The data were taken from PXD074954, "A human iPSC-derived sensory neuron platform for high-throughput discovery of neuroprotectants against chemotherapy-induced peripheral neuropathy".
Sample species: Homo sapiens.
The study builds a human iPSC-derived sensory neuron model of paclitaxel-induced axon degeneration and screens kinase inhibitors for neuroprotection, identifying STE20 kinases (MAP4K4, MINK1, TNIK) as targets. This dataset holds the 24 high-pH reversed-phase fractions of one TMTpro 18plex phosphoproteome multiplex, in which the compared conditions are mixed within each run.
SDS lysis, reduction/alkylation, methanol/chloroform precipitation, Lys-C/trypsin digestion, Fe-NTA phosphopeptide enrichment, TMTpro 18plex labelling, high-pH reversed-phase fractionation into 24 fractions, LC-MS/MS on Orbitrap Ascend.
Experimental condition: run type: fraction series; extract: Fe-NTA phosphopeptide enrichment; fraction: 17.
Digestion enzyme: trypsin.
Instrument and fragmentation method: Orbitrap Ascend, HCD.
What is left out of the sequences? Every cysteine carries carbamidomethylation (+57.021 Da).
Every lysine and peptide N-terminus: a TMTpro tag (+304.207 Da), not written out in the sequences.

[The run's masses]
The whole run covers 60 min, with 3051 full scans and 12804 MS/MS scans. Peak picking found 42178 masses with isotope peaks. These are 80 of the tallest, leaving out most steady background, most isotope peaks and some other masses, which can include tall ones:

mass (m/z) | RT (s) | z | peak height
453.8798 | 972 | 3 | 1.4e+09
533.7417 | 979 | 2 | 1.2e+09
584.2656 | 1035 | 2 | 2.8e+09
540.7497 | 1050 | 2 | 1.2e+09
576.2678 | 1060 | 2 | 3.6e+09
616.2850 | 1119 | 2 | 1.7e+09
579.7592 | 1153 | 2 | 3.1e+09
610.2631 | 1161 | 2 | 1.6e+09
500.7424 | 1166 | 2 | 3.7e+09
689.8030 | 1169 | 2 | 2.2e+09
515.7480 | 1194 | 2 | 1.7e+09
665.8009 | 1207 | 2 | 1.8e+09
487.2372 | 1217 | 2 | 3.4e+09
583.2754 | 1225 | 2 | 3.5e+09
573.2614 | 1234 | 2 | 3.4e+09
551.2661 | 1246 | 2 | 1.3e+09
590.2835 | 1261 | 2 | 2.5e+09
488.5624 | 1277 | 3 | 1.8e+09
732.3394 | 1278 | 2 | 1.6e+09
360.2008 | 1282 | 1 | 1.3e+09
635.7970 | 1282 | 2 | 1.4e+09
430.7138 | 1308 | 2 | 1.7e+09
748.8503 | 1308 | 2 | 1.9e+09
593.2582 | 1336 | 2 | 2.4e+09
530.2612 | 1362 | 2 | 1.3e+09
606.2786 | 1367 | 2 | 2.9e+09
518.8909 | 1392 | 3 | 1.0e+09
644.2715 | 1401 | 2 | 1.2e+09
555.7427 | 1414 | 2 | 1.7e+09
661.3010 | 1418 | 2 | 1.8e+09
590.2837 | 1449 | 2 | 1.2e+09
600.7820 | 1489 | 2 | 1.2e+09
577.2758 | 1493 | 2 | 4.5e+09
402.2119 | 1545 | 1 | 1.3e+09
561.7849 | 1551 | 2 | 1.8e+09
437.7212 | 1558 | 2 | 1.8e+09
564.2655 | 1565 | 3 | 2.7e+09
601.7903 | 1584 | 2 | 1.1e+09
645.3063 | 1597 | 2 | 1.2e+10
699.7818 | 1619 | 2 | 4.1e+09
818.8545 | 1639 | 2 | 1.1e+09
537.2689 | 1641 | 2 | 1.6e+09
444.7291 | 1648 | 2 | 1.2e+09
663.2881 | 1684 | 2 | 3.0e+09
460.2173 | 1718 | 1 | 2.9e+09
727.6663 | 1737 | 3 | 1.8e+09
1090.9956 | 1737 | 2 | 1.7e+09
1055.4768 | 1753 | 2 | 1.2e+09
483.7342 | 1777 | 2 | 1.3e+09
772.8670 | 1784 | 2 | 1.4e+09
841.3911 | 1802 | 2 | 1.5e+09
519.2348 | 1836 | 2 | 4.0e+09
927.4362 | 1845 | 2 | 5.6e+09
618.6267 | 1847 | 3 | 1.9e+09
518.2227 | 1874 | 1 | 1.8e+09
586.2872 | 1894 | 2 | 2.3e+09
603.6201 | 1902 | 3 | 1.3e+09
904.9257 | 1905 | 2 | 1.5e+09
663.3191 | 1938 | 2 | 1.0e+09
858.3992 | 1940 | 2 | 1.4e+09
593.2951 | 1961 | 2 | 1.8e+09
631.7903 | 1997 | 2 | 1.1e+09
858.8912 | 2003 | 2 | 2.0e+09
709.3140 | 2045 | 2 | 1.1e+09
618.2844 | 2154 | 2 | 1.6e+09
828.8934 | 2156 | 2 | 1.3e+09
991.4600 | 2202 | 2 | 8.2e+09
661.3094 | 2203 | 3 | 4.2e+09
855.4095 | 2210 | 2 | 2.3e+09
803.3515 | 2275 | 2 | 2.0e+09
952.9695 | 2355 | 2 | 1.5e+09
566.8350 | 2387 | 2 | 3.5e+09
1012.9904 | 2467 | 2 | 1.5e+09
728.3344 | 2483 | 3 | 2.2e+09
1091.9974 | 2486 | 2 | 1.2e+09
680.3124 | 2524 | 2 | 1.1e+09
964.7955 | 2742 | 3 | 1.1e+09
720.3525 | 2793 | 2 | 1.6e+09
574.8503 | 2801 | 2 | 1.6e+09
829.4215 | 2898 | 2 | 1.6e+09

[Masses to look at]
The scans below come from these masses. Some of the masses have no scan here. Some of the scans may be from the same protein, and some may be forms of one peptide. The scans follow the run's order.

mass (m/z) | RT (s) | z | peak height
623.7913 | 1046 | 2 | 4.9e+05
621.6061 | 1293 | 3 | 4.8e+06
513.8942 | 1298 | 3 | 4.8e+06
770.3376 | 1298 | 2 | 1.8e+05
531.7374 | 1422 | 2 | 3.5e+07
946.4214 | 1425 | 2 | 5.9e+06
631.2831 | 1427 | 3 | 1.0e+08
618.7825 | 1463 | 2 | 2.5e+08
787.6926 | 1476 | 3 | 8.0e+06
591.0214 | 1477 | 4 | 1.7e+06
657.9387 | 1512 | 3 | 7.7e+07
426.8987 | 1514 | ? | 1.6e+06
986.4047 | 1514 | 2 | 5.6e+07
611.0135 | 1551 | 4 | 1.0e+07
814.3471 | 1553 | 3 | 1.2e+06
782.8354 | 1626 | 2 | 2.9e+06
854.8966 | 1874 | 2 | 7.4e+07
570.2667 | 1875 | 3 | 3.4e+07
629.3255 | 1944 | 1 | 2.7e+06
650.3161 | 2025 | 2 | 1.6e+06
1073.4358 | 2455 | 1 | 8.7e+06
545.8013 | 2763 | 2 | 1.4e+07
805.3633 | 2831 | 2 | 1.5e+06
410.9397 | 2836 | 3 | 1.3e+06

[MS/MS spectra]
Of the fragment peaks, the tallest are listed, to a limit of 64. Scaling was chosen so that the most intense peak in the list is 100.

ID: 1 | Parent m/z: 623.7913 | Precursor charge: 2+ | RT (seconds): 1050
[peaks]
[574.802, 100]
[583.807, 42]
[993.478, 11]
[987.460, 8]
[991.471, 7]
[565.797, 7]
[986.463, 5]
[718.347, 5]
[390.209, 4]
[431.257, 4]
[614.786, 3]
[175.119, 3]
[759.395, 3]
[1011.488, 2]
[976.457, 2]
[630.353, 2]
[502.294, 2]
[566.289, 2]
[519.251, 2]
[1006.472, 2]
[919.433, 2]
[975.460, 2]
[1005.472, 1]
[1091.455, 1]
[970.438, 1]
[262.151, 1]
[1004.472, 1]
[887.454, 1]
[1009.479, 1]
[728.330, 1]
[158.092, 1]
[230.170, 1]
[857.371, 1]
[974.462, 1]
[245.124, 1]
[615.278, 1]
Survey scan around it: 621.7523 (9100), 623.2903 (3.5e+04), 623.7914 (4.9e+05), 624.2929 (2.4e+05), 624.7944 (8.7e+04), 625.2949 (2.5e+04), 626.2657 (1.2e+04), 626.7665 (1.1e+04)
Peptide: GS[+79.9663]AQEQSR
Confidence in the match: 99%
Ion assignments: 158.092 is y1-NH3, 175.119 is y1, 245.124 is y2-NH3, 262.151 is y2, 390.209 is y3, 431.257 is b2-H3PO4, 502.294 is b3-H3PO4, 519.251 is y4, 574.802 is p-H3PO4^2+, 614.786 is p-H2O^2+, 615.278 is p-NH3^2+, 630.353 is b4-H3PO4, 718.347 is y6, 728.330 is b4, 759.395 is b5-H3PO4, 857.371 is b5, 887.454 is b6-H3PO4

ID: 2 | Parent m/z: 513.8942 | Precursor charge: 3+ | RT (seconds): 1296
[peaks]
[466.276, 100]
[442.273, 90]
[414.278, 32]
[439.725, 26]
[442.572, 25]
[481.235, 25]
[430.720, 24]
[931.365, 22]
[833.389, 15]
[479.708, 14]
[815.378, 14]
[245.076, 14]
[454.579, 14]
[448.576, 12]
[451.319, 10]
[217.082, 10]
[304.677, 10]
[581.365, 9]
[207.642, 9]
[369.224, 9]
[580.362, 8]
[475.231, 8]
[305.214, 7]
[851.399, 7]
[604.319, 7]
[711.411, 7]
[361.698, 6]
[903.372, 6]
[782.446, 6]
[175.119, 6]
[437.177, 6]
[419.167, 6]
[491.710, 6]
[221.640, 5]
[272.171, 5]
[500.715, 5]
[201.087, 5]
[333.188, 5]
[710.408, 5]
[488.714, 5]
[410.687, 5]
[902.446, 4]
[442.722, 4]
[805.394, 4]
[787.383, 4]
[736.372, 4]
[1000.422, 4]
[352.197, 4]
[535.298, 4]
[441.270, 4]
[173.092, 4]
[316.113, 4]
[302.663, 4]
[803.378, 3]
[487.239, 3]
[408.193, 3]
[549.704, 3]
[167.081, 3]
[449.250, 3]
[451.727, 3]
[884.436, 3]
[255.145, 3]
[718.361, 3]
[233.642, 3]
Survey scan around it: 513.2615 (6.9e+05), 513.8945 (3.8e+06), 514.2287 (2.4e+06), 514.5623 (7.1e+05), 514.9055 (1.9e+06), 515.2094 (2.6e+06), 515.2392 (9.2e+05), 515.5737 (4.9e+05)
Peptide: HPS[+79.9663]GGSS[+79.9663]PPPR
Confidence in the match: 90%
Close rivals: HPS[+79.9663]GGS[+79.9663]SPPPR, probability 10%
Positional isomers that this scan does not fully resolve.
Ion assignments, assuming the first: 175.119 is y1, 221.640 is b1^2+, 233.642 is y4^2+, 255.145 is y2-NH3, 272.171 is y2, 304.677 is b3-H3PO4^2+, 305.214 is cleaved tag, 333.188 is b4-H3PO4^2+, 352.197 is y3-NH3, 361.698 is b5-H3PO4^2+, 369.224 is y3, 410.687 is b5^2+, 414.278 is a1, 442.273 is b1, 449.250 is y4-NH3, 466.276 is y4, 481.235 is p-H3PO4^3+, 488.714 is b7-H3PO4^2+, 500.715 is y10-H3PO4^2+, 535.298 is y5-H3PO4, 549.704 is y10^2+, 736.372 is y8-H3PO4, 903.372 is y9-H3PO4, 1000.422 is y10-H3PO4

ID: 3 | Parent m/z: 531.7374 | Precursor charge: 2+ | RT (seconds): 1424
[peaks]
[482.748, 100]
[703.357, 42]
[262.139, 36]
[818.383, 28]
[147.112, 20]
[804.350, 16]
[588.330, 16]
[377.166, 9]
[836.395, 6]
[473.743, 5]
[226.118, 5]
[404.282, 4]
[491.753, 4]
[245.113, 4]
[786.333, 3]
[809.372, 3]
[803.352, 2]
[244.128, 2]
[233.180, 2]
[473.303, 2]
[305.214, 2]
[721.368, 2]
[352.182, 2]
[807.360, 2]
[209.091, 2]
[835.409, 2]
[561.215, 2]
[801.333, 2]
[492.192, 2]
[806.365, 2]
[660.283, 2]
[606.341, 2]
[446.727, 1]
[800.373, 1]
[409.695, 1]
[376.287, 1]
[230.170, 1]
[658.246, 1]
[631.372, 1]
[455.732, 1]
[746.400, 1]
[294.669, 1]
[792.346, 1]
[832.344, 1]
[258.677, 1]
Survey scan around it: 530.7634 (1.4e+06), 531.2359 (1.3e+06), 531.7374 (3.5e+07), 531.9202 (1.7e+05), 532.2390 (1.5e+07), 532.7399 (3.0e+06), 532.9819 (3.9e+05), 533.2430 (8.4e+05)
Peptide: no reliable match

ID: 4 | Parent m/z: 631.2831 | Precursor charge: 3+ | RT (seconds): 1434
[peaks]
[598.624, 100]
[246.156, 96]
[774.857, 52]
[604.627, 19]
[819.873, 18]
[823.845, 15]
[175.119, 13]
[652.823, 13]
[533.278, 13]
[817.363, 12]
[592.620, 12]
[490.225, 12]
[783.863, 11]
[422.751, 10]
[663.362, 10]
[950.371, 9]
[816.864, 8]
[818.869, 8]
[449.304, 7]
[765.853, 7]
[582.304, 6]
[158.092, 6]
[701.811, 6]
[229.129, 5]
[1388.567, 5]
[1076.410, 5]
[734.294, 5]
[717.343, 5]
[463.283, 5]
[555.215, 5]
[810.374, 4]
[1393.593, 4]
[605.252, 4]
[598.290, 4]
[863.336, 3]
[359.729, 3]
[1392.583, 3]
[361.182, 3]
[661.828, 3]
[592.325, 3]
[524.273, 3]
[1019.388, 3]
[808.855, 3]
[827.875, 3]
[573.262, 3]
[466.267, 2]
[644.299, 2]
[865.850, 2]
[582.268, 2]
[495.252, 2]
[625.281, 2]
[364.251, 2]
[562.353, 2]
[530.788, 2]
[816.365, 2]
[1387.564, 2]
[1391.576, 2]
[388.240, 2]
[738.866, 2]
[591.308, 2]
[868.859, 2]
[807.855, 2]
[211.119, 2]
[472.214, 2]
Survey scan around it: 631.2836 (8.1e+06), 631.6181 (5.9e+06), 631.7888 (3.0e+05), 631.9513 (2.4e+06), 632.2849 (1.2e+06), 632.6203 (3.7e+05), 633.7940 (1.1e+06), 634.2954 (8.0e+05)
Peptide: ASVRGS[+79.9663]SEEDEDAR
Confidence in the match: 98%
Ion assignments: 158.092 is y1-NH3, 175.119 is y1, 229.129 is y2-NH3, 246.156 is y2, 359.729 is b4^2+, 361.182 is y3, 388.240 is b5^2+, 422.751 is b6-H3PO4^2+, 463.283 is b2, 466.267 is b7-H3PO4^2+, 472.214 is y4-H2O, 490.225 is y4, 530.788 is b8-H3PO4^2+, 562.353 is b3, 598.624 is p-H3PO4^3+, 605.252 is y5, 625.281 is p-H2O^3+, 644.299 is b9^2+, 652.823 is b10-H3PO4^2+, 701.811 is b10^2+, 717.343 is b11-H3PO4^2+, 734.294 is y6, 774.857 is b12-H3PO4^2+, 810.374 is b13-H3PO4^2+, 823.845 is b12^2+, 863.336 is y7, 950.371 is y8, 1019.388 is y9-H3PO4, 1076.410 is y10-H3PO4

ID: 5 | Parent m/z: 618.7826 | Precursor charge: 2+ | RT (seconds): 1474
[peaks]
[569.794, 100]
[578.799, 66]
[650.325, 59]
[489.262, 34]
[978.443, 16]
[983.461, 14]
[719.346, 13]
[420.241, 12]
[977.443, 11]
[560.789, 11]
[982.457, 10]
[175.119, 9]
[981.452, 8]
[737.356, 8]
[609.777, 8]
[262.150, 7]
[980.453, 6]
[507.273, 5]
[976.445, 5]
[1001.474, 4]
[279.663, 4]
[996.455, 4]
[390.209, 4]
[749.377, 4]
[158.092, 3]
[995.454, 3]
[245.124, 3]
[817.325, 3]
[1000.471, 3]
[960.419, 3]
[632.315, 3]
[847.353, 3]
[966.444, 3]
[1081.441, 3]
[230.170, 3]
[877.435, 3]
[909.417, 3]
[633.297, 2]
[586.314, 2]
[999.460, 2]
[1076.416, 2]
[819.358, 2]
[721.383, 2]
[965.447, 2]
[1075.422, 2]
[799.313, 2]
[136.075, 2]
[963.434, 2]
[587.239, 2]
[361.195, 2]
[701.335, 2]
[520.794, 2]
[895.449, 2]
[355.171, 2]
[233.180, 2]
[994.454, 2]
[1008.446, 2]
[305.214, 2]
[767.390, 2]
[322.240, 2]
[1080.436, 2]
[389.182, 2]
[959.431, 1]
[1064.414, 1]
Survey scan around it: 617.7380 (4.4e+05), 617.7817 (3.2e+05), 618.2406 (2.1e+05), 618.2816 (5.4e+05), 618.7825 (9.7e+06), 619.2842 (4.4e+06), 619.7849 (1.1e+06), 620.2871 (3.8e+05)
Peptide: DS[+79.9663]PYQSR
Confidence in the match: 99%
Ion assignments: 136.075 is imm(Y), 158.092 is y1-NH3, 175.119 is y1, 245.124 is y2-NH3, 262.150 is y2, 305.214 is cleaved tag, 389.182 is int. PYQ, 390.209 is y3, 420.241 is b1, 489.262 is b2-H3PO4, 569.794 is p-H3PO4^2+, 586.314 is b3-H3PO4, 587.239 is b2, 609.777 is p-H2O^2+, 632.315 is y5-H2O, 633.297 is y5-NH3, 650.325 is y5, 719.346 is y6-H3PO4, 749.377 is b4-H3PO4, 799.313 is y6-H2O, 817.325 is y6, 819.358 is a4, 847.353 is b4, 877.435 is b5-H3PO4

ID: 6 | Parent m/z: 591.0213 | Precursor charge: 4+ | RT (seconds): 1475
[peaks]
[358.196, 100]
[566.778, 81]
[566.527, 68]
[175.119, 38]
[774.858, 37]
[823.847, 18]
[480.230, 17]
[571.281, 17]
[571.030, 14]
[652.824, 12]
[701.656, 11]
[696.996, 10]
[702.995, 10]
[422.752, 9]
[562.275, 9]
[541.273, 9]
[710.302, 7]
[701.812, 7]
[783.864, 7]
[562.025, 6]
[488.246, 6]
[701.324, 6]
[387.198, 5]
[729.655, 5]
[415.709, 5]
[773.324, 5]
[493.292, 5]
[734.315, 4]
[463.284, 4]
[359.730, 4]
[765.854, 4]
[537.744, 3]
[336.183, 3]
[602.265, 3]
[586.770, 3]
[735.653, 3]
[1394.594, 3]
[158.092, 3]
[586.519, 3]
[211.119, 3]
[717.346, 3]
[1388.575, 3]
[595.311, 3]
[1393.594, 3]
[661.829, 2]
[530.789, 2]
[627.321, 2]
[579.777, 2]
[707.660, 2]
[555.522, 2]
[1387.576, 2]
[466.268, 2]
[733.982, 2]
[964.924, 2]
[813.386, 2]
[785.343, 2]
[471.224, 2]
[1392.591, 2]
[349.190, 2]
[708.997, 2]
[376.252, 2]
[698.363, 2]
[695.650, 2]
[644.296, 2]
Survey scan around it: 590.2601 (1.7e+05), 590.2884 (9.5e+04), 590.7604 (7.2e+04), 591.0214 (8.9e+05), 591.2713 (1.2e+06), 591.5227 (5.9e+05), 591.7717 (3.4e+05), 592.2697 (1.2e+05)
Against scan 4, the neutral mass is about 469.23 Da heavier. The peaks in common include that scan's b2, b4^2+, b9^2+, b10^2+, b12^2+ and y1.
Peptide: ASVRGS[+79.9663]SEEDEDARTPDR
Confidence in the match: 98%
Ion assignments: 158.092 is y1-NH3, 175.119 is y1, 349.190 is y6-H2O^2+, 358.196 is y6^2+, 359.730 is b4^2+, 376.252 is b1, 387.198 is y3, 415.709 is y7^2+, 422.752 is b6-H3PO4^2+, 463.284 is b2, 466.268 is b7-H3PO4^2+, 471.224 is y4-NH3, 480.230 is y8^2+, 488.246 is y4, 530.789 is b8-H3PO4^2+, 537.744 is y9^2+, 566.527 is p-H3PO4^4+, 566.778 is p-H3PO4^4+ isotope, 579.777 is b8^2+, 586.519 is p-H2O^4+, 586.770 is p-NH3^4+, 595.311 is b9-H3PO4^2+, 602.265 is y10^2+, 627.321 is y5-NH3, 644.296 is b9^2+, 652.824 is b10-H3PO4^2+, 698.363 is y6-NH3, 701.812 is b10^2+, 710.302 is y12^2+, 717.346 is b11-H3PO4^2+, 729.655 is b17^3+, 773.324 is y14-H3PO4^2+, 774.858 is b12-H3PO4^2+, 813.386 is y7-NH3, 823.847 is b12^2+

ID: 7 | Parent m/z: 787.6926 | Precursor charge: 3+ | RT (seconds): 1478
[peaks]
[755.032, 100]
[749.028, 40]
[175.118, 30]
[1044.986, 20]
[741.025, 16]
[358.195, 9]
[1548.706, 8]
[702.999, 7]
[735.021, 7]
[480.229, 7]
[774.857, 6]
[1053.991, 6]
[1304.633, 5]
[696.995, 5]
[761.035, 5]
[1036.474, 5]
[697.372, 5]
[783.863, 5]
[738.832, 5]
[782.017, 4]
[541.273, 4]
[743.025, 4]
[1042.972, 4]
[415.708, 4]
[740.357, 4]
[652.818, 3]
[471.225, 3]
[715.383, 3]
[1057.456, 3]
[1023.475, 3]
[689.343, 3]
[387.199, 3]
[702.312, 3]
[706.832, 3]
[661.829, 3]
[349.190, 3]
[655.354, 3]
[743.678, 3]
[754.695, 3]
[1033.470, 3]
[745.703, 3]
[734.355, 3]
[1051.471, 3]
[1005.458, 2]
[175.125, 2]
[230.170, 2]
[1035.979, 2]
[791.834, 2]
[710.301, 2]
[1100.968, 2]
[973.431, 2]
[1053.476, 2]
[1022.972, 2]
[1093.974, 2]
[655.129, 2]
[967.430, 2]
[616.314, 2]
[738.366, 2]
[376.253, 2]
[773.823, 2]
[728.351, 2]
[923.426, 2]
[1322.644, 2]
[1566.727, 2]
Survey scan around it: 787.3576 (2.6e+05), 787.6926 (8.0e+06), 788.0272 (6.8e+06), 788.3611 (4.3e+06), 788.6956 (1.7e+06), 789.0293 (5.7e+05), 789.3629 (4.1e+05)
Peptide: ASVRGS[+79.9663]SEEDEDARTPDR
Confidence in the match: 45%
Close rivals: AS[+79.9663]VRGSSEEDEDARTPDR, probability 40%; something else, probability 15%
Positional isomers that this scan does not fully resolve.
Ion assignments, assuming the first: 175.118 is y1, 349.190 is y6-H2O^2+, 358.195 is y6^2+, 376.253 is b1, 387.199 is y3, 415.708 is y7^2+, 480.229 is y8^2+, 652.818 is b10-H3PO4^2+, 697.372 is y6-H2O, 710.301 is y12^2+, 715.383 is y6, 755.032 is p-H3PO4^3+, 774.857 is b12-H3PO4^2+, 782.017 is p-NH3^3+, 1044.986 is b17-H3PO4^2+, 1057.456 is y9-NH3, 1093.974 is b17^2+, 1304.633 is b10-H3PO4, 1548.706 is b12-H3PO4

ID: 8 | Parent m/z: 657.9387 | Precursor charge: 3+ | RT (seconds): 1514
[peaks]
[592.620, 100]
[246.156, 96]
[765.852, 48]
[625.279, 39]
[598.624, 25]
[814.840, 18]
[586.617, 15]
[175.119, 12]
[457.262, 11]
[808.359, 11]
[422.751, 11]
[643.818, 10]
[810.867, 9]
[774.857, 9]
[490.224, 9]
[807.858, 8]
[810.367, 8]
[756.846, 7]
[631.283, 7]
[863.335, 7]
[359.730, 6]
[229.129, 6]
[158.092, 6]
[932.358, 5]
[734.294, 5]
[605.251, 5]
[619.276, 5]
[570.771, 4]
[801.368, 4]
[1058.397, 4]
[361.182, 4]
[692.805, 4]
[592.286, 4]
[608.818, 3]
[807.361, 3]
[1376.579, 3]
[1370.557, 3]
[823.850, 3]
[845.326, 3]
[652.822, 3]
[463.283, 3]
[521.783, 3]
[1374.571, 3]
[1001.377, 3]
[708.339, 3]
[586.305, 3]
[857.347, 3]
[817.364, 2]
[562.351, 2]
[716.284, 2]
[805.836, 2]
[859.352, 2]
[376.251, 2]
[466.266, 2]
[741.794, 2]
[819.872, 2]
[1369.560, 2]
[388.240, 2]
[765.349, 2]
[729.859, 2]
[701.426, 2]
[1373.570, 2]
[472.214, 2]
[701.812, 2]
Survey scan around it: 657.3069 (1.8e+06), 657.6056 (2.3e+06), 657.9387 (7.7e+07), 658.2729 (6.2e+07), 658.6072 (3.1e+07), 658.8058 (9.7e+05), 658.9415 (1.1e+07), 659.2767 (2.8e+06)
Relative to scan 4, the neutral mass is about 79.97 Da heavier. The peaks in common include scan 4's b5^2+, y1, y2, y3, y4, y5, y6 and y7. Shifted by that mass, divided by the ion's charge: that scan's b10^2+ to 741.794.
Peptide: ASVRGS[+79.9663]S[+79.9663]EEDEDAR
Confidence in the match: 99%
Ion assignments: 158.092 is y1-NH3, 175.119 is y1, 229.129 is y2-NH3, 246.156 is y2, 359.730 is b4^2+, 361.182 is y3, 376.251 is b1, 388.240 is b5^2+, 422.751 is b6-H3PO4^2+, 463.283 is b2, 472.214 is y4-H2O, 490.224 is y4, 562.351 is b3, 570.771 is b8-H3PO4^2+, 605.251 is y5, 625.279 is p-H3PO4^3+, 692.805 is b10-H3PO4^2+, 701.426 is b4-NH3, 716.284 is y6-H2O, 734.294 is y6, 741.794 is b10^2+, 814.840 is b12-H3PO4^2+, 845.326 is y7-H2O, 863.335 is y7, 932.358 is y8-H3PO4

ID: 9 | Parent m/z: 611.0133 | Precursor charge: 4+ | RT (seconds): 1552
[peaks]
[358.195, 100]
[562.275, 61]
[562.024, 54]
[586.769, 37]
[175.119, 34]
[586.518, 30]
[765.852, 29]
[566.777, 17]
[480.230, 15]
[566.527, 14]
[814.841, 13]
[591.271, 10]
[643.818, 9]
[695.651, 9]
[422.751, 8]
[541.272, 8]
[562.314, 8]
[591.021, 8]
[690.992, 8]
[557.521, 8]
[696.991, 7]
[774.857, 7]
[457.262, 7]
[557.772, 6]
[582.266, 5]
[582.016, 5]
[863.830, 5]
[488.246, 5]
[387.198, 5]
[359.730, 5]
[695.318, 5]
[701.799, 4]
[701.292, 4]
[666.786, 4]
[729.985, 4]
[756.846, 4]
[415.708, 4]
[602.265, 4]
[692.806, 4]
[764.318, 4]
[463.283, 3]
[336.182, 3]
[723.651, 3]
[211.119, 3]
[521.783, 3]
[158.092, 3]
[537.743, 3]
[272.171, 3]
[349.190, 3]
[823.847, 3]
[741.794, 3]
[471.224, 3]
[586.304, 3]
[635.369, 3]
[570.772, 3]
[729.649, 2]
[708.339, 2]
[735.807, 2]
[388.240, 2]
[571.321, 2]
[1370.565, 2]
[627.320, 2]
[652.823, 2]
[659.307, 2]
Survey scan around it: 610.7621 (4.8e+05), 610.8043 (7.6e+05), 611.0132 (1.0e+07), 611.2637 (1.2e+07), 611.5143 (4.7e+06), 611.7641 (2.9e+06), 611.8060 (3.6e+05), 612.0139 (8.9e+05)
Against scan 6, the neutral mass is about 79.97 Da heavier. Shared peaks include that scan's y1, y3, y4, y6^2+, y7^2+, y8^2+, y9^2+ and y10^2+. Shifted by that mass, divided by the ion's charge: that scan's b10^2+ to 741.794, b12^2+ to 863.830.
Peptide: ASVRGS[+79.9663]S[+79.9663]EEDEDARTPDR
Confidence in the match: 99%
Ion assignments: 158.092 is y1-NH3, 175.119 is y1, 349.190 is y6-H2O^2+, 358.195 is y6^2+, 359.730 is b4^2+, 387.198 is y3, 388.240 is b5^2+, 415.708 is y7^2+, 422.751 is b6-H3PO4^2+, 463.283 is b2, 471.224 is y4-NH3, 480.230 is y8^2+, 488.246 is y4, 537.743 is y9^2+, 570.772 is b8-H3PO4^2+, 586.518 is p-H3PO4^4+, 586.769 is p-H3PO4^4+ isotope, 602.265 is y10^2+, 627.320 is y5-NH3, 666.786 is y11^2+, 692.806 is b10-H3PO4^2+, 701.292 is y12-H3PO4^2+, 701.799 is y12-H3PO4^2+ isotope, 741.794 is b10^2+, 814.841 is b12-H3PO4^2+, 863.830 is b12^2+

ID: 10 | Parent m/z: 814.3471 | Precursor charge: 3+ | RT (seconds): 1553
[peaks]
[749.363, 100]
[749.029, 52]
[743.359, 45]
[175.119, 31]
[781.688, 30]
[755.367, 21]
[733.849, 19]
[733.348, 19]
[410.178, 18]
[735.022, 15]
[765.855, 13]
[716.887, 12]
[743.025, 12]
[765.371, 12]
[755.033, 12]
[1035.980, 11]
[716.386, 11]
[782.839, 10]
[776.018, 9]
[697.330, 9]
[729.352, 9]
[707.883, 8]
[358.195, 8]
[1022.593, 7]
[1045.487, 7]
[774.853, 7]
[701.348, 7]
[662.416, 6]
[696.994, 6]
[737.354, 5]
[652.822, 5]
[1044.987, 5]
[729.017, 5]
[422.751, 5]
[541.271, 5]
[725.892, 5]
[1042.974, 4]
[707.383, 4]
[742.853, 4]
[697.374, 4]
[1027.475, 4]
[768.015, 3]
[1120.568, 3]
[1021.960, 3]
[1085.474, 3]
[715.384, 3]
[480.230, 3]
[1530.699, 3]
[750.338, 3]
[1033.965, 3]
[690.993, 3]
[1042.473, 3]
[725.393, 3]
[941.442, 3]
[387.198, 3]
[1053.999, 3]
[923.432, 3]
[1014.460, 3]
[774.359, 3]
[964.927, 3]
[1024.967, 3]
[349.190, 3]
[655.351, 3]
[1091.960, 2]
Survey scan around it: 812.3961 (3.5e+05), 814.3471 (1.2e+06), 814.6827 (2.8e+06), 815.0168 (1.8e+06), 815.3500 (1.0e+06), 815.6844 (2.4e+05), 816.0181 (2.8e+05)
Peptide: ASVRGS[+79.9663]SEEDEDART[+79.9663]PDR
Confidence in the match: 40%
Close rivals: AS[+79.9663]VRGSSEEDEDART[+79.9663]PDR, probability 35%; something else, probability 25%
Positional isomers that this scan does not fully resolve.
Ion assignments, assuming the first: 175.119 is y1, 349.190 is y6-H3PO4^2+, 387.198 is y3, 422.751 is b6-H3PO4^2+, 652.822 is b10-H3PO4^2+, 697.374 is y6-H3PO4, 774.853 is b12-H3PO4^2+, 781.688 is p-H3PO4^3+, 941.442 is y8-H3PO4, 1027.475 is b16-H3PO4^2+

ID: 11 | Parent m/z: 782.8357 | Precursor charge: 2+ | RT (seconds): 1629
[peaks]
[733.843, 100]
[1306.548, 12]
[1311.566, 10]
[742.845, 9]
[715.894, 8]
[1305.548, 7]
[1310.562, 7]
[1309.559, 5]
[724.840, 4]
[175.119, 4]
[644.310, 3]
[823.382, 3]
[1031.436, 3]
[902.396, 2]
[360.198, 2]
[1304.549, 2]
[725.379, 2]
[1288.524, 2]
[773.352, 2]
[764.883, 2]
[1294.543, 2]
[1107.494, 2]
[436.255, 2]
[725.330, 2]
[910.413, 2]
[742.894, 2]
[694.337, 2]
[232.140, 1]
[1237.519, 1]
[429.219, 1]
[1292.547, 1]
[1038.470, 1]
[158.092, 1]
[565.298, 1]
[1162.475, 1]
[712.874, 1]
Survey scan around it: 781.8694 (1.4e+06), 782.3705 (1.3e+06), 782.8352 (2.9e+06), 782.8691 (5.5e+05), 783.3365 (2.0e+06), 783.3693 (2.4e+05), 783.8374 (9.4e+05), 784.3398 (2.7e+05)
Peptide: MEEESQS[+79.9663]QGR
Confidence in the match: 99%
Ion assignments: 158.092 is y1-NH3, 175.119 is y1, 232.140 is y2, 360.198 is y3, 429.219 is y4-H3PO4, 436.255 is b1, 565.298 is b2, 644.310 is y6-H3PO4, 694.337 is b3, 733.843 is p-H3PO4^2+, 773.352 is y7-H3PO4, 823.382 is b4, 902.396 is y8-H3PO4, 910.413 is b5, 1031.436 is y9-H3PO4, 1038.470 is b6, 1107.494 is b7-H3PO4

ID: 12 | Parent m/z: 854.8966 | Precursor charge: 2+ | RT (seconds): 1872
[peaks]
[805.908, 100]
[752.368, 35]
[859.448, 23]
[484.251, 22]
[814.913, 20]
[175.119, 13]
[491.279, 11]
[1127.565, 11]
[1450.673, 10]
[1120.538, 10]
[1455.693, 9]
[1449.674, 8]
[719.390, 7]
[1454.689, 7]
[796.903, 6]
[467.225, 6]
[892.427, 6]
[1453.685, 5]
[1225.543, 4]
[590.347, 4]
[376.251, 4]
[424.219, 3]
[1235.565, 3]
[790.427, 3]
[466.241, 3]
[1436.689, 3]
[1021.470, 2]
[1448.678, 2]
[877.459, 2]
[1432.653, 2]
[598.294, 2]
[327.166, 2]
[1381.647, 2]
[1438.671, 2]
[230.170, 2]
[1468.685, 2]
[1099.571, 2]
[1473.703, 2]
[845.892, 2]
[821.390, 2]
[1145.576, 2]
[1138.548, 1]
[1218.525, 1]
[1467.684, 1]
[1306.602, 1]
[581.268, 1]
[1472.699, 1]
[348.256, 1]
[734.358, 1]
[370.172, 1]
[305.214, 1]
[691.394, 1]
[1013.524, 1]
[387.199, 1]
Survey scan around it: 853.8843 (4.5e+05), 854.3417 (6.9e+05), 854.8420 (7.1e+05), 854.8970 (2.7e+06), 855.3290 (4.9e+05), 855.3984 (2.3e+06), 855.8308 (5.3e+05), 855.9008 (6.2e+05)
Peptide: ADVEAS[+79.9663]PGNPPDR
Confidence in the match: 99%
Ion assignments: 175.119 is y1, 305.214 is cleaved tag, 348.256 is a1, 370.172 is y3-NH3, 376.251 is b1, 387.199 is y3, 466.241 is y4-H2O, 467.225 is y4-NH3, 484.251 is y4, 491.279 is b2, 581.268 is y5-NH3, 590.347 is b3, 598.294 is y5, 691.394 is a4, 719.390 is b4, 734.358 is y7-H2O, 752.368 is y7, 790.427 is b5, 805.908 is p-H3PO4^2+, 821.390 is y8-H3PO4, 845.892 is p-H2O^2+, 859.448 is b6-H3PO4, 892.427 is y9-H3PO4, 1013.524 is b8-H3PO4, 1021.470 is y10-H3PO4, 1120.538 is y11-H3PO4, 1127.565 is b9-H3PO4, 1218.525 is y11, 1225.543 is b9, 1235.565 is y12-H3PO4, 1436.689 is b12-H3PO4

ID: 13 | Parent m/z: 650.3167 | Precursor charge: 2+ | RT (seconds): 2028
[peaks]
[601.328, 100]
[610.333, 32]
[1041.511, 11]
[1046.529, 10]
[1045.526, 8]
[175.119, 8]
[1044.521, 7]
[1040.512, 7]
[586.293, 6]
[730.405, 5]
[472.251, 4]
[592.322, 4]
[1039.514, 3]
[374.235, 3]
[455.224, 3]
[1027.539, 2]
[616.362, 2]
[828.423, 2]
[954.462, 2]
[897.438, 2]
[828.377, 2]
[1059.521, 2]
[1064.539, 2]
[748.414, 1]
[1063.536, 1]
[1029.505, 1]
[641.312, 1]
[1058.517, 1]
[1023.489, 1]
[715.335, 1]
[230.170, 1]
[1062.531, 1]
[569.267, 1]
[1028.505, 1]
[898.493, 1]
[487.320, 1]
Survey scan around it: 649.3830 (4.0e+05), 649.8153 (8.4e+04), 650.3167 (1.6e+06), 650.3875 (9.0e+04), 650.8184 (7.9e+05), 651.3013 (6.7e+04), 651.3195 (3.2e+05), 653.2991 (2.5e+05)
Peptide: S[+79.9663]LENPAER
Confidence in the match: 99%
Ion assignments: 175.119 is y1, 455.224 is y4-NH3, 472.251 is y4, 487.320 is b2-H3PO4, 569.267 is y5-NH3, 586.293 is y5, 601.328 is p-H3PO4^2+, 616.362 is b3-H3PO4, 641.312 is p-H2O^2+, 715.335 is y6, 730.405 is b4-H3PO4, 828.377 is b4, 828.423 is y7, 898.493 is b6-H3PO4, 1027.539 is b7-H3PO4

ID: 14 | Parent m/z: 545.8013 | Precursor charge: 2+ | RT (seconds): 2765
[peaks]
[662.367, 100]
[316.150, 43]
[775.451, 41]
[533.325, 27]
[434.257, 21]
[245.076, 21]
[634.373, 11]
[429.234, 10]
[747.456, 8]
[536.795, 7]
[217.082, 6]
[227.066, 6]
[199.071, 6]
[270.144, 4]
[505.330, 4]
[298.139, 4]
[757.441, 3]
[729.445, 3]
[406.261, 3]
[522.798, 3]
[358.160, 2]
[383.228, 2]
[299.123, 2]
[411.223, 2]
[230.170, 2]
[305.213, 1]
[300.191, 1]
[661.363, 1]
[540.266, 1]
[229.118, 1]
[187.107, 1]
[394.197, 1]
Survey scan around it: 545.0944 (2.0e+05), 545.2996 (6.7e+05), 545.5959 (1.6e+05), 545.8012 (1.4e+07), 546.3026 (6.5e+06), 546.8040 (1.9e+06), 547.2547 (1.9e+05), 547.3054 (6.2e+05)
Peptide: EVELVS[-18.0106]E
Confidence in the match: 85%
Close rivals: something else, probability 15%
Ion assignments: 199.071 is y2-H2O, 217.082 is y2, 229.118 is int. VE, 298.139 is y3-H2O, 305.213 is cleaved tag, 316.150 is y3, 406.261 is a1, 411.223 is y4-H2O, 429.234 is y4, 434.257 is b1, 505.330 is a2, 533.325 is b2, 536.795 is p-H2O^2+, 540.266 is y5-H2O, 634.373 is a3, 662.367 is b3, 747.456 is a4, 757.441 is b4-H2O, 775.451 is b4

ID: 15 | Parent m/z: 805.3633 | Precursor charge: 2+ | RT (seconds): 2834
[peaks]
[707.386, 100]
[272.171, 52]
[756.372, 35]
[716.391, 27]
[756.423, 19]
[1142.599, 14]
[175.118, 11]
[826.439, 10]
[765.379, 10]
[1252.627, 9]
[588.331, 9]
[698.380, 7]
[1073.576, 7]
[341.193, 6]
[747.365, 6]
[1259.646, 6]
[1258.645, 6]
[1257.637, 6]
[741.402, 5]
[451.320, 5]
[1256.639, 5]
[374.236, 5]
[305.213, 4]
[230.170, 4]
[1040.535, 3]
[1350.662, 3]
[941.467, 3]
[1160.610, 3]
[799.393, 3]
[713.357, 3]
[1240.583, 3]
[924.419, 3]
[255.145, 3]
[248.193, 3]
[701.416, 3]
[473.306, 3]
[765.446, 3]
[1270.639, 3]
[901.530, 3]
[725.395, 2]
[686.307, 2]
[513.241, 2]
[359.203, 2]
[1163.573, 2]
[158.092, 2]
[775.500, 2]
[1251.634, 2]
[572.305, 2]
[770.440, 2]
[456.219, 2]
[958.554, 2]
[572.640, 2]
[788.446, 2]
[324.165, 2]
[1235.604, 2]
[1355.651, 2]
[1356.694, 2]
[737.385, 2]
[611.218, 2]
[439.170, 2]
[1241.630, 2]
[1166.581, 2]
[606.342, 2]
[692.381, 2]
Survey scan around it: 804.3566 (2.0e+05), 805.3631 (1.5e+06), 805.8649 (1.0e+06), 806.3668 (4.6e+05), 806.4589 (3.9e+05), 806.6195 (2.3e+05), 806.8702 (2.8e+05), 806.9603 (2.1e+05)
Peptide: S[+79.9663]VDISLGDS[+79.9663]PR
Confidence in the match: 99%
Ion assignments: 158.092 is y1-NH3, 175.118 is y1, 255.145 is y2-NH3, 272.171 is y2, 305.213 is cleaved tag, 341.193 is y3-H3PO4, 439.170 is y3, 456.219 is y4-H3PO4, 473.306 is b2-H3PO4, 513.241 is y5-H3PO4, 588.331 is b3-H3PO4, 611.218 is y5, 686.307 is b3, 701.416 is b4-H3PO4, 713.357 is y7-H3PO4, 756.372 is p-H3PO4^2+, 788.446 is b5-H3PO4, 799.393 is b4, 826.439 is y8-H3PO4, 901.530 is b6-H3PO4, 924.419 is y8, 941.467 is y9-H3PO4, 958.554 is b7-H3PO4, 1040.535 is y10-H3PO4, 1073.576 is b8-H3PO4, 1240.583 is b9-H3PO4

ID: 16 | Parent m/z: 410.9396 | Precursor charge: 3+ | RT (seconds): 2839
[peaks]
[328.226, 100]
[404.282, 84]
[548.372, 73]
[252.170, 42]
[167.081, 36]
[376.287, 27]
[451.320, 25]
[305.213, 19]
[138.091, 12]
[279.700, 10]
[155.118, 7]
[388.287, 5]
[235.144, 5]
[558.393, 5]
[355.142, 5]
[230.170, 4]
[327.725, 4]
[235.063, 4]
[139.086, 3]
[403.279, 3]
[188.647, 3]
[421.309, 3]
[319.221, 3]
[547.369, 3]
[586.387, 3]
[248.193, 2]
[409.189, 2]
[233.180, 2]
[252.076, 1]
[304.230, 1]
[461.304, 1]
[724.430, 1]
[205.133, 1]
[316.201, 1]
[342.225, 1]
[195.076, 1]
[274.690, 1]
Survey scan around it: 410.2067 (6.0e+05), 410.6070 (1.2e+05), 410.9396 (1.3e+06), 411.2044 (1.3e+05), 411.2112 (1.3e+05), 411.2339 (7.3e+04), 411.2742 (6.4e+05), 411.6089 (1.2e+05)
Peptide: not identified

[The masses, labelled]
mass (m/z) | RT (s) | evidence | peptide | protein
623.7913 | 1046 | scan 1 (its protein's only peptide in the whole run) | GS[+79.9663]AQEQSR | FLG, a contaminant (rests on one peptide)
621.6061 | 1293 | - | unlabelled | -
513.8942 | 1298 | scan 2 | HPS[+79.9663]GGSS[+79.9663]PPPR (site uncertain) | PLEKHA7
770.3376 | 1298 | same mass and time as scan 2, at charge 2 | HPS[+79.9663]GGSS[+79.9663]PPPR (site uncertain) | PLEKHA7
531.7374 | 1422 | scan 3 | unlabelled | -
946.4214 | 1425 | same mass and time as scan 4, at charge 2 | ASVRGS[+79.9663]SEEDEDAR | LEMD2
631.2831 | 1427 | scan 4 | ASVRGS[+79.9663]SEEDEDAR | LEMD2
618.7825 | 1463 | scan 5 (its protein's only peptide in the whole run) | DS[+79.9663]PYQSR | SRSF9 (rests on one peptide)
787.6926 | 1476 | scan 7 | ASVRGS[+79.9663]SEEDEDARTPDR (site uncertain) | LEMD2
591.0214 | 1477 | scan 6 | ASVRGS[+79.9663]SEEDEDARTPDR | LEMD2
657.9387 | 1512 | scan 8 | ASVRGS[+79.9663]S[+79.9663]EEDEDAR | LEMD2
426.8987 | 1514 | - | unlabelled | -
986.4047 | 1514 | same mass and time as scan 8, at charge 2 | ASVRGS[+79.9663]S[+79.9663]EEDEDAR | LEMD2
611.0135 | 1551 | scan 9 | ASVRGS[+79.9663]S[+79.9663]EEDEDARTPDR | LEMD2
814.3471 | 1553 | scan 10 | ASVRGS[+79.9663]SEEDEDART[+79.9663]PDR (only a guess) | LEMD2, if the peptide is right
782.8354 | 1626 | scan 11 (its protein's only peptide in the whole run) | MEEESQS[+79.9663]QGR | SMC1A (rests on one peptide)
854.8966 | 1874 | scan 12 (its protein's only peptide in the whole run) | ADVEAS[+79.9663]PGNPPDR | TMEM51 (rests on one peptide)
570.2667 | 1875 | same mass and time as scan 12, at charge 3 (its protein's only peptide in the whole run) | ADVEAS[+79.9663]PGNPPDR | TMEM51 (rests on one peptide)
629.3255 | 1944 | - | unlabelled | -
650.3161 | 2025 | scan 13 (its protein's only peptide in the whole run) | S[+79.9663]LENPAER | TAX1BP1 (rests on one peptide)
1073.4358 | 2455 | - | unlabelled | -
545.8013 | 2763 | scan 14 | EVELVS[-18.0106]E | DKC1
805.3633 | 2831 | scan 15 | S[+79.9663]VDISLGDS[+79.9663]PR | PLEKHA7
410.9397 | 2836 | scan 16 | unlabelled | -

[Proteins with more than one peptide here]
- Scans 2 and 15: 2 peptides of Pleckstrin homology domain-containing family A member 7 (PLEKHA7, Q6IQ23). These scans cover residues 479-489 and 604-614 of its 1121 residues.
- Scans 4, 6, 7, 8 and 9: 2 peptides of LEM domain-containing protein 2 (LEMD2, Q8NC56). These scans cover residues 133-150 of its 503 residues. Scan 10 may belong here too.